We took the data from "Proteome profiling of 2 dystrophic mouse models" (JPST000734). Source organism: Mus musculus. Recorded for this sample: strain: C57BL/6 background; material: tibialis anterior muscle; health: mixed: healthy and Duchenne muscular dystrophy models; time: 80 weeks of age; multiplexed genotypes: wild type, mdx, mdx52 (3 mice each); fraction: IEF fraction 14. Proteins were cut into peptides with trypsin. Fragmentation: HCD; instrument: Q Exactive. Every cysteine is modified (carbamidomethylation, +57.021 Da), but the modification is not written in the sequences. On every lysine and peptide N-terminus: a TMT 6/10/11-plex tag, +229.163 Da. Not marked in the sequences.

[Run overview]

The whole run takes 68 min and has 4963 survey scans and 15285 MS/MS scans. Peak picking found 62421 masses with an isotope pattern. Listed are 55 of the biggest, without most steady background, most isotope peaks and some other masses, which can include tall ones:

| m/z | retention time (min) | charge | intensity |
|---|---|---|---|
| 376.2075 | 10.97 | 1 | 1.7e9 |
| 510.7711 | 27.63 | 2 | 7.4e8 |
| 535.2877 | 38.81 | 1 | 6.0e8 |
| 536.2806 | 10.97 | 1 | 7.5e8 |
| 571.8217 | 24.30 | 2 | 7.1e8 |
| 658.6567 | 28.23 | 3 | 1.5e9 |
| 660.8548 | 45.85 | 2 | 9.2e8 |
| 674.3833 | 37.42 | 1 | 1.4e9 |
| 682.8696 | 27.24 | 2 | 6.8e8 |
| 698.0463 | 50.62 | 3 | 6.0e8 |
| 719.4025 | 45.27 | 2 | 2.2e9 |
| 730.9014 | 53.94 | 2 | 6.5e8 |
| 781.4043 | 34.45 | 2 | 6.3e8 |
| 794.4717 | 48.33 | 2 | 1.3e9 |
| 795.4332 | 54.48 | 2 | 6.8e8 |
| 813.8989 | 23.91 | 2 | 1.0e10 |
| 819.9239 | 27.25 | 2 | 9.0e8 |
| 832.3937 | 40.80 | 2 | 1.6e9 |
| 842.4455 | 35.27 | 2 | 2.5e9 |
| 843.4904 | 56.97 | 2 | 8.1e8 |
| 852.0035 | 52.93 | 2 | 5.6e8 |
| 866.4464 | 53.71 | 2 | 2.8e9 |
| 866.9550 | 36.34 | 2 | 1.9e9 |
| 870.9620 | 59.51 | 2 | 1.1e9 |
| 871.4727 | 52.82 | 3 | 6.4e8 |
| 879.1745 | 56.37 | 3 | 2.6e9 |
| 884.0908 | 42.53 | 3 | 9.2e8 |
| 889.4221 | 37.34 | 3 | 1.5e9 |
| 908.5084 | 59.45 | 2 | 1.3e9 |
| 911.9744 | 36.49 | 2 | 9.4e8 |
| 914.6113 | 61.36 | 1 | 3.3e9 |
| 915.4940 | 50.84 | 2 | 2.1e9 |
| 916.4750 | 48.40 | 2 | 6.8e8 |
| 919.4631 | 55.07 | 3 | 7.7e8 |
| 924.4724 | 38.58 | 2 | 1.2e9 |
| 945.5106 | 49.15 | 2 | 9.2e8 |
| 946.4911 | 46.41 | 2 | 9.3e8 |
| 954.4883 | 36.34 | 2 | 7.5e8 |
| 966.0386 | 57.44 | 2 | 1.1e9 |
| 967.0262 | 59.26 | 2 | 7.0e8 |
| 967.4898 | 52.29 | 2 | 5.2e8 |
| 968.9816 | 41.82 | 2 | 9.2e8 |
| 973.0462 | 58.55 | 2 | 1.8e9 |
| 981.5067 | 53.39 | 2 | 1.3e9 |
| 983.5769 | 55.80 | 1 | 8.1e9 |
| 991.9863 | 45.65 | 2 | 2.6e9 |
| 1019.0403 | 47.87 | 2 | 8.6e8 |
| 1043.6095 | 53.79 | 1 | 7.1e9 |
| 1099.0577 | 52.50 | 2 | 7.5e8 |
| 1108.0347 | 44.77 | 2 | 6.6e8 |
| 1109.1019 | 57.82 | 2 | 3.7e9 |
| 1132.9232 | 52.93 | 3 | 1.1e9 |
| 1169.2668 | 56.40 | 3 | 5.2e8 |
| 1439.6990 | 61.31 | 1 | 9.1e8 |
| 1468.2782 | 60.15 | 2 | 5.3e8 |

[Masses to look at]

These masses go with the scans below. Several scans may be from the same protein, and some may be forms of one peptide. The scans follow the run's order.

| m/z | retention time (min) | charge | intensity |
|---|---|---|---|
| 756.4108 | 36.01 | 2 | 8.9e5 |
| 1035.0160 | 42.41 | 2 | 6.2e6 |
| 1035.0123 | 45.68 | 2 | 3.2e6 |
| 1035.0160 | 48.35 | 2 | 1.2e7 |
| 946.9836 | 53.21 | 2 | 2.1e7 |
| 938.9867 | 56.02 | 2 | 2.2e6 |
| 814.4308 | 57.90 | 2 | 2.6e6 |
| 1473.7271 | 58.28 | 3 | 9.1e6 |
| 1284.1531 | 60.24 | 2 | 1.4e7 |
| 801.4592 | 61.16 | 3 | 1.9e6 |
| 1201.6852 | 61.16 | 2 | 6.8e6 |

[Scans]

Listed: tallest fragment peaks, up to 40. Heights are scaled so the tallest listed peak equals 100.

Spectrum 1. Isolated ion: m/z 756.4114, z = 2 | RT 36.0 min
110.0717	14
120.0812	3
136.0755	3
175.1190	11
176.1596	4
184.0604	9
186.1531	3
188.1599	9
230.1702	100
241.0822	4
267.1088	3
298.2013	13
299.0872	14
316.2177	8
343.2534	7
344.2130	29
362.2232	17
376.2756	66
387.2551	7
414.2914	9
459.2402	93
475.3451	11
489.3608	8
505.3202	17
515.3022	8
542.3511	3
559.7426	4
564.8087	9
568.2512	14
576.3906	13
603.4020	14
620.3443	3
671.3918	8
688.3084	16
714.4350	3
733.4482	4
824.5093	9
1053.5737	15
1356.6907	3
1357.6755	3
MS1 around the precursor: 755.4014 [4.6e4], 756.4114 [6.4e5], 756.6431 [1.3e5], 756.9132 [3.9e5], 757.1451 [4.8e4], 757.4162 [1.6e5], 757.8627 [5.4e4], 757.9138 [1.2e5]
Peaks accounted for: tag ion 230.1702 | b2 459.2402 | y1 376.2756 | b1 344.2130 | b4 688.3084 | y7 1053.5737 | y3 576.3906 | y2 475.3451 | y5 824.5093 | a1 316.2177 | F immonium 120.0812
Proposed peptide: NDNDTFTVK (confidence 0.99)
Source protein: Filamin-C (Flnc, Q8VHX6) (or a close relative)

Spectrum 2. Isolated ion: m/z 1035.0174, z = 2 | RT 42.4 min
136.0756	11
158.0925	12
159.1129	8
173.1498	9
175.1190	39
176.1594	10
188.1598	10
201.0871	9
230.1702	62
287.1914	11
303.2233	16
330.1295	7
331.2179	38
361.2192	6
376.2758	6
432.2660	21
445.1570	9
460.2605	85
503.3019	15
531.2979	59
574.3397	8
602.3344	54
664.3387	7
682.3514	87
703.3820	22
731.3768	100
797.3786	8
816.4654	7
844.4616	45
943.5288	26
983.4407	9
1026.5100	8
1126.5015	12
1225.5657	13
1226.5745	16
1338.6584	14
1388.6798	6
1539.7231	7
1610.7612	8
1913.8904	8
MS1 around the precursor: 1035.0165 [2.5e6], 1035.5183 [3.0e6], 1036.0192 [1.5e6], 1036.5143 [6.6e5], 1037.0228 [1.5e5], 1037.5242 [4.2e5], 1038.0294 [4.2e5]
Peaks accounted for: b5 731.3768 | y6 682.3514 | b2 460.2605 | tag ion 230.1702 | b3 531.2979 | b4 602.3344 | b6 844.4616 | y1 175.1190 | b1 331.2179 | b7 943.5288 | a5 703.3820 | a2 432.2660 | a1 303.2233 | y11 iso1 1226.5745 | a3 503.3019 | y12 1338.6584 | y11 1225.5657 | y10 1126.5015 | y1-NH3 158.0925 | Y immonium 136.0756 | y9 983.4407 | internal EA 201.0871 | internal E(+14.02)GED 445.1570 | y7 797.3786 | a4 574.3397 | parent-NH3++ 1026.5100 | internal E(+14.02)GE 330.1295 | a6 816.4654 | y6-H2O 664.3387 | y3 361.2192
Proposed peptide: TEAAEIVE(+14.02)GEDSAYSVR (confidence 0.85)
Source protein: Filamin-C (Flnc, Q8VHX6)

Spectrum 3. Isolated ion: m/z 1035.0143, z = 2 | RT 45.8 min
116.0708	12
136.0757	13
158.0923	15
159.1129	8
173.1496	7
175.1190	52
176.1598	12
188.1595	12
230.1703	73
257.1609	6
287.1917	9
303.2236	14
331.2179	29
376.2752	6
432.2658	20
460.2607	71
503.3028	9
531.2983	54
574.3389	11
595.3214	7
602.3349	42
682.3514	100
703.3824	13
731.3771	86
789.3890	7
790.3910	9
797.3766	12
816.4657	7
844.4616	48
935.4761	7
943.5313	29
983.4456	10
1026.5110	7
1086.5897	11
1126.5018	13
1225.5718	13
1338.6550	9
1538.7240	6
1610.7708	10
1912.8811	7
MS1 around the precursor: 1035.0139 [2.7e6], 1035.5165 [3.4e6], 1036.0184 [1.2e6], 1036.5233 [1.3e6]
The same precursor as scan 2, but 3 min later. Shared peaks include scan 2's b7, y1, y6, y7, y9, y10, y11 and y12.
Peaks accounted for: y6 682.3514 | b5 731.3771 | tag ion 230.1703 | b2 460.2607 | b3 531.2983 | y1 175.1190 | b6 844.4616 | b4 602.3349 | b1 331.2179 | b7 943.5313 | a2 432.2658 | y1-NH3 158.0923 | a1 303.2236 | Y immonium 136.0757 | a5 703.3824 | y11 1225.5718 | y10 1126.5018 | y7 797.3766 | b8 1086.5897 | a4 574.3389 | y9 983.4456 | y12 1338.6550 | a3 503.3028 | parent-NH3++ 1026.5110 | a6 816.4657 | y5 595.3214 | y14 1538.7240 | y2-NH3 257.1609
Proposed peptide: TEAAEIVE(+14.02)GEDSAYSVR (confidence 0.90)
Source protein: Filamin-C (Flnc, Q8VHX6)

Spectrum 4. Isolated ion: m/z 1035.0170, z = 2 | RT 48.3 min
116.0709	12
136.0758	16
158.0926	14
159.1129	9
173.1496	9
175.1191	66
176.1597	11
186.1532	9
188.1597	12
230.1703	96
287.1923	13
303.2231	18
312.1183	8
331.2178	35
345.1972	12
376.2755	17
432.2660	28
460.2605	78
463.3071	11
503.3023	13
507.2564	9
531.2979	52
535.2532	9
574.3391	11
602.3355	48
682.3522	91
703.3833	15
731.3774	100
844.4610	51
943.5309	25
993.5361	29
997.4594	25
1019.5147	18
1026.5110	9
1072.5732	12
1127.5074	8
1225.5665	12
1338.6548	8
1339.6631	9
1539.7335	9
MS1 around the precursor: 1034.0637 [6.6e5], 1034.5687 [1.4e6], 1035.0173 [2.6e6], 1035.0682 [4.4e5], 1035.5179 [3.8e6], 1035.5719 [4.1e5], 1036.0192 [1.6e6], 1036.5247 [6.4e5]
The same precursor as scan 2, but 6 min later. A modification may sit on another residue here, which would move the fragments between the two sites. Recurring here: scan 2's b4, b5, b6, b7, y1, y6, y11 and y12.
Peaks accounted for: b5 731.3774 | tag ion 230.1703 | y6 682.3522 | b2 460.2605 | y1 175.1191 | b3 531.2979 | b6 844.4610 | b4 602.3355 | b1 331.2178 | a2 432.2660 | b7 943.5309 | y9 997.4594 | a1 303.2231 | Y immonium 136.0758 | a5 703.3833 | y1-NH3 158.0926 | a3 503.3023 | y11 1225.5665 | b8 1072.5732 | a4 574.3391 | y12 iso1 1339.6631 | parent-NH3++ 1026.5110 | y4-NH3 507.2564 | y12 1338.6548
Proposed peptide: TEAAEIVEGE(+14.02)DSAYSVR (confidence 0.70) / TEAAEIVEGED(+14.02)SAYSVR (confidence 0.15)
The fragments leave the site open.
Source protein: Filamin-C (Flnc, Q8VHX6)

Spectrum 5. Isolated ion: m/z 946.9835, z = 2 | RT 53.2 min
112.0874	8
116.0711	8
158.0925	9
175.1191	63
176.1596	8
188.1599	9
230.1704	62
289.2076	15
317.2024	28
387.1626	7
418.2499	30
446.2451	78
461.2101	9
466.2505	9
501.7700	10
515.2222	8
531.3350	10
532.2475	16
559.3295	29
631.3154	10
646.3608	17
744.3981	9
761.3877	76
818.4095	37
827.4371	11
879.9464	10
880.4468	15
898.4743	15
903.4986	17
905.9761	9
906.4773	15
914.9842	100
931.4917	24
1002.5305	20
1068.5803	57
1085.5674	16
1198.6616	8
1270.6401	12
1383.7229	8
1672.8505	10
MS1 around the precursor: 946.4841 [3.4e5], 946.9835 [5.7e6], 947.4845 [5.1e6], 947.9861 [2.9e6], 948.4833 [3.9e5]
Peaks accounted for: parent-CH4SO++ 914.9842 | b2 446.2451 | b5 761.3877 | y1 175.1191 | tag ion 230.1704 | y11-CH4SO 1068.5803 | b6 818.4095 | a2 418.2499 | b3 559.3295 | b1 317.2024 | b7 931.4917 | b8 1002.5305 | b4 646.3608 | a7 903.4986 | y5 532.2475 | b9-CH4SO 1085.5674 | y9-CH4SO 898.4743 | a1 289.2076 | y13-CH4SO 1270.6401 | y8-CH4SO 827.4371 | a3 531.3350 | y6 631.3154 | y1-NH3 158.0925 | y4 461.2101 | y7 744.3981 | y5-NH3 515.2222 | y14-CH4SO 1383.7229 | R-NH3 immonium 112.0874 | y3-NH3 387.1626
Proposed peptide: SELSDGIAM(+15.99)LVAGNDR (confidence 0.99)
Source protein: Tripartite motif-containing protein 54 (Trim54, Q9ERP3)

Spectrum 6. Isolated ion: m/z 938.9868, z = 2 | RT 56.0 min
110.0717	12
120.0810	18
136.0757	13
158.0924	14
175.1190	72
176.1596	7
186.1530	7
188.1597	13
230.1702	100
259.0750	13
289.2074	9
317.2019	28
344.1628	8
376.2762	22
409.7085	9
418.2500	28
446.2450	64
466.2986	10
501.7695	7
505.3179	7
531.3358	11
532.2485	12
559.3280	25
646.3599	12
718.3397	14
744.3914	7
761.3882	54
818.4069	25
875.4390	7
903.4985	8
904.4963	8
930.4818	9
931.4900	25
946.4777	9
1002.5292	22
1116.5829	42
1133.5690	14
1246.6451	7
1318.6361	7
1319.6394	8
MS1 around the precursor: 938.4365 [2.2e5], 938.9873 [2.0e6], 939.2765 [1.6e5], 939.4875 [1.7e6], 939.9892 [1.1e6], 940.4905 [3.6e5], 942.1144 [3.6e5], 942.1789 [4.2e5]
Relative to scan 5, the neutral mass is about 15.99 Da lighter. The peaks in common include that scan's b4, b5, b6, b7, b8, y1, y5 and y7.
Peaks accounted for: tag ion 230.1702 | y1 175.1190 | b2 446.2450 | b5 761.3882 | y11 1116.5829 | b1 317.2019 | a2 418.2500 | b6 818.4069 | b3 559.3280 | b7 931.4900 | b8 1002.5292 | b9 1133.5690 | y1-NH3 158.0924 | y5 532.2485 | b4 646.3599 | a3 531.3358 | a1 289.2074 | y9 946.4777 | a7 iso1 904.4963 | y13 iso1 1319.6394 | a7 903.4985 | y13 1318.6361 | y8 875.4390 | b10 1246.6451 | y7 744.3914
Proposed peptide: SELSDGIAMLVAGNDR (confidence 0.99)
Source protein: Tripartite motif-containing protein 54 (Trim54, Q9ERP3)

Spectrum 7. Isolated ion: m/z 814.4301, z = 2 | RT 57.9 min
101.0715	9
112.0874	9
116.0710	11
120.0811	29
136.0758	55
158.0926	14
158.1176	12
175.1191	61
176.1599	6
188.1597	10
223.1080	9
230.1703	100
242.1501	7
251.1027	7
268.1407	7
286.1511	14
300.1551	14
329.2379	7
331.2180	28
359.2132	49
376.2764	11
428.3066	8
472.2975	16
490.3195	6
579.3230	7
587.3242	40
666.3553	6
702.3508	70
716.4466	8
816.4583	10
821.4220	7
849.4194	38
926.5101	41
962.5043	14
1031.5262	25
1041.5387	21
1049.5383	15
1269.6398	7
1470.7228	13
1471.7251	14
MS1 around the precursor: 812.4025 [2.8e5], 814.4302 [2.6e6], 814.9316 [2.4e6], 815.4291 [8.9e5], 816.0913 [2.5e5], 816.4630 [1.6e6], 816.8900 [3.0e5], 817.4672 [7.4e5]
Peaks accounted for: tag ion 230.1703 | b4 702.3508 | y1 175.1191 | Y immonium 136.0758 | b1 359.2132 | y7 926.5101 | b3 587.3242 | b5 849.4194 | F immonium 120.0811 | a1 331.2180 | b7-H2O 1031.5262 | y8 1041.5387 | b2 472.2975 | b7 1049.5383 | y1-NH3 158.0926 | y2-NH3 286.1511 | b6 962.5043 | internal SY-CO 223.1080 | Q immonium 101.0715 | R-NH3 immonium 112.0874 | internal LQ 242.1501 | internal SY 251.1027 | a5 821.4220 | y10 1269.6398 | y4 579.3230 | y5 666.3553
Proposed peptide: ELN(+0.98)DFISYLQR (confidence 0.99)
Source protein: Protein disulfide-isomerase A3 (Pdia3, P27773)

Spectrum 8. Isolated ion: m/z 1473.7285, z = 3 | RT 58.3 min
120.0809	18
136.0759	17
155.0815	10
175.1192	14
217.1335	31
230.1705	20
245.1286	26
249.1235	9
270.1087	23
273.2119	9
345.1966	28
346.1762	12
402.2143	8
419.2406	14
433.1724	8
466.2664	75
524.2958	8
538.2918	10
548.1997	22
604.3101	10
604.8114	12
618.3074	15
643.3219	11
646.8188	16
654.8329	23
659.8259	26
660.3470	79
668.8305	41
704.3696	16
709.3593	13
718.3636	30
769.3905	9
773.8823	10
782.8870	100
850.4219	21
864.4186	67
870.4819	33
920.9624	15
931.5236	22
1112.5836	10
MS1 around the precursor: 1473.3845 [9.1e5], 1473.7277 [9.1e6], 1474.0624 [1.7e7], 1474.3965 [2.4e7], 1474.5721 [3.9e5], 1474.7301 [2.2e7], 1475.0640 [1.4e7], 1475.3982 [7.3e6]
Peaks accounted for: b10++ 782.8870 | y6 660.3470 | b4++ 466.2664 | b11++ 864.4186 | b8++ 668.8305 | y8 870.4819 | b9++ 718.3636 | b1 345.1966 | b8-H2O++ 659.8259 | y4-NH3++ 245.1286 | internal PGD 270.1087 | b4 931.5236 | internal PGDYD 548.1997 | tag ion 230.1705 | F immonium 120.0809 | Y immonium 136.0759 | b12++ 920.9624 | b7++ 618.3074 | y1 175.1192 | y3 419.2406 | b9-H2O++ 709.3593 | internal PFT 346.1762 | y6-NH3 643.3219 | internal PG 155.0815 | y11 1112.5836 | b10-H2O++ 773.8823 | b6++ 538.2918 | internal FT 249.1235 | y3-NH3 402.2143 | internal PGDY 433.1724
Proposed peptide: DNKDGSCTVEYIPFTPGDYDVNITFGGQPIPGSPFR (confidence 0.90)
Source protein: Filamin-C (Flnc, Q8VHX6)

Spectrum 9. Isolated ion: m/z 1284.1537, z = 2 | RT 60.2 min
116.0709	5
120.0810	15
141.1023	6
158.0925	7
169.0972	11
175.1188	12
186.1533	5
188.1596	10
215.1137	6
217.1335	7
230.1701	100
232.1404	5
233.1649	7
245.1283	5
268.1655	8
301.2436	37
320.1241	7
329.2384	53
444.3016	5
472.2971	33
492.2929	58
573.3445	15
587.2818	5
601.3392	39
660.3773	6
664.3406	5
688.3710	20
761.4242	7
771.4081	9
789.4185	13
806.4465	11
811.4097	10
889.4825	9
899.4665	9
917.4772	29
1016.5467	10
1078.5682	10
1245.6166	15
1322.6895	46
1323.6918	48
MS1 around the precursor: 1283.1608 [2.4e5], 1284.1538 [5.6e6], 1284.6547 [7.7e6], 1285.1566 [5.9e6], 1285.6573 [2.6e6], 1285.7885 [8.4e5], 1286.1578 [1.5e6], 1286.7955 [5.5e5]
Peaks accounted for: tag ion 230.1701 | y4 492.2929 | b1 329.2384 | y12 iso1 1323.6918 | y12 1322.6895 | b3 601.3392 | a1 301.2436 | b2 472.2971 | b6 917.4772 | b4 688.3710 | F immonium 120.0810 | b10 1245.6166 | a3 573.3445 | b5 789.4185 | y1 175.1188 | internal PA 169.0972 | b7 1016.5467 | y10 1078.5682 | y7 811.4097 | b6-H2O 899.4665 | a6 889.4825 | b5-H2O 771.4081 | internal PAV 268.1655 | internal PF-CO 217.1335 | y1-NH3 158.0925 | a5 761.4242 | internal FGD 320.1241 | a4 660.3773 | y2-NH3 215.1137 | internal PA-CO 141.1023 | y2 232.1404 | internal PF 245.1283 | a2 444.3016 | y6 664.3406 | internal PAVFGD 587.2818
Proposed peptide: VE(+14.02)ESTQVGGDPFPAVFGDFLGR (confidence 0.90)
Source protein: Filamin-C (Flnc, Q8VHX6)

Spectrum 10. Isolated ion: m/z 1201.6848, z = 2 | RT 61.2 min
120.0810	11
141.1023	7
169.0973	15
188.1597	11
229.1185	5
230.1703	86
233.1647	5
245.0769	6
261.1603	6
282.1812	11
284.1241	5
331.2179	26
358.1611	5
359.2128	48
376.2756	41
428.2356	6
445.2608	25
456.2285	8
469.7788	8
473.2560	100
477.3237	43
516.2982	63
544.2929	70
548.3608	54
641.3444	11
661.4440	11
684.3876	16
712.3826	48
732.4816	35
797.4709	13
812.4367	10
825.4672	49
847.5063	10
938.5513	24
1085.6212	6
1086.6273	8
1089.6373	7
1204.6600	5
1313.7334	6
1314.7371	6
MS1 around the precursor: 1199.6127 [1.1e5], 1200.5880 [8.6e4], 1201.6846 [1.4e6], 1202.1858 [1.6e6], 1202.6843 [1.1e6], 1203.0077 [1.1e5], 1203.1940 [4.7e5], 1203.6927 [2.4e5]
Peaks accounted for: b2 473.2560 | tag ion 230.1703 | b3 544.2929 | a3 516.2982 | y3 548.3608 | b6 825.4672 | b1 359.2128 | b5 712.3826 | y2 477.3237 | y1 376.2756 | y5 732.4816 | a1 331.2179 | a2 445.2608 | b7 938.5513 | a5 684.3876 | internal AP 169.0973 | a6 797.4709 | y4 661.4440 | internal PAI 282.1812 | F immonium 120.0810 | b4 641.3444 | y6 847.5063 | b2-NH3 456.2285 | internal AP-CO 141.1023 | y8 1089.6373 | internal IF 261.1603 | b10 iso1 1314.7371 | internal DE 245.0769 | b10 1313.7334 | b8 1085.6212 | internal IF-CO 233.1647 | y9 1204.6600 | internal ID 229.1185 | internal IDE 358.1611
Proposed peptide: ENAPAIIFIDEIDAIATK (confidence 0.99)
Source protein: 26S proteasome regulatory subunit 6B (Psmc4, P54775)

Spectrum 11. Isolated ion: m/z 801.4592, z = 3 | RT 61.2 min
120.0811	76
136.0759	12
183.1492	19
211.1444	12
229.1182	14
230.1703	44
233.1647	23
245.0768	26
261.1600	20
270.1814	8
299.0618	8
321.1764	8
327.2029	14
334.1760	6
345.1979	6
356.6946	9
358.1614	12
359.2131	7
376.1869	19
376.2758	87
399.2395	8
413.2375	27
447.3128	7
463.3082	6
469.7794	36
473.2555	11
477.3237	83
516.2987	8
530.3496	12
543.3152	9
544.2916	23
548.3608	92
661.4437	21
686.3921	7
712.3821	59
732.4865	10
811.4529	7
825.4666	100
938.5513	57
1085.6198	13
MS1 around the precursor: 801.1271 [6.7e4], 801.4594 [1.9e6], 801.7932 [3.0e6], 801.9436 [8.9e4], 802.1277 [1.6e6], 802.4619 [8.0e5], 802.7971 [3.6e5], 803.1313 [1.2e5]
The same neutral mass as scan 10, at another charge and at about the same time. Shared peaks include scan 10's b6, b7, b8, y1, y2, y3, y4 and y5.
Peaks accounted for: b6 825.4666 | y3 548.3608 | y1 376.2758 | y2 477.3237 | F immonium 120.0811 | b5 712.3821 | b7 938.5513 | tag ion 230.1703 | internal IDAI 413.2375 | internal DE 245.0768 | b3 544.2916 | internal IF-CO 233.1647 | y4 661.4437 | internal IF 261.1600 | internal FID 376.1869 | internal ID 229.1182 | b8 1085.6198 | y3-H2O 530.3496 | internal IDE 358.1614 | b2 473.2555 | y5 732.4865 | a3 516.2987 | b1 359.2131
Proposed peptide: ENAPAIIFIDEIDAIATK (confidence 0.99)
Source protein: 26S proteasome regulatory subunit 6B (Psmc4, P54775)

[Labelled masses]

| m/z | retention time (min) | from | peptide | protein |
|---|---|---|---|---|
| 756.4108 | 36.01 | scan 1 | NDNDTFTVK | Flnc (or a close relative) |
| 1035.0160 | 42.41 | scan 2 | TEAAEIVE(+14.02)GEDSAYSVR | Flnc |
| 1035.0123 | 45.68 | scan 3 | TEAAEIVE(+14.02)GEDSAYSVR | Flnc |
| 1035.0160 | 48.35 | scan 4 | TEAAEIVEGE(+14.02)DSAYSVR (site uncertain) | Flnc |
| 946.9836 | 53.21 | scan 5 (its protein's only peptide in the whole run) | SELSDGIAM(+15.99)LVAGNDR | Trim54 (rests on one peptide) |
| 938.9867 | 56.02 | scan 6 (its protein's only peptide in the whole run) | SELSDGIAMLVAGNDR | Trim54 (rests on one peptide) |
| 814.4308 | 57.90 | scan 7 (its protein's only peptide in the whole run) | ELN(+0.98)DFISYLQR | Pdia3 (rests on one peptide) |
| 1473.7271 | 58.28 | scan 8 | DNKDGSCTVEYIPFTPGDYDVNITFGGQPIPGSPFR | Flnc |
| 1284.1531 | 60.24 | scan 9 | VE(+14.02)ESTQVGGDPFPAVFGDFLGR | Flnc |
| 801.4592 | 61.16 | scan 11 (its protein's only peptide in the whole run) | ENAPAIIFIDEIDAIATK | Psmc4 (rests on one peptide) |
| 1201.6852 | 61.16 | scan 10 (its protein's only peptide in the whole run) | ENAPAIIFIDEIDAIATK | Psmc4 (rests on one peptide) |

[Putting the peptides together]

- Scans 1, 2, 3, 4, 8 and 9: 4 peptides of Filamin-C (Flnc, Q8VHX6). These scans cover residues 825-833, 1400-1435, 2208-2229 and 2262-2278 of its 2726 residues. 1 of the peptides could also come from a close relative.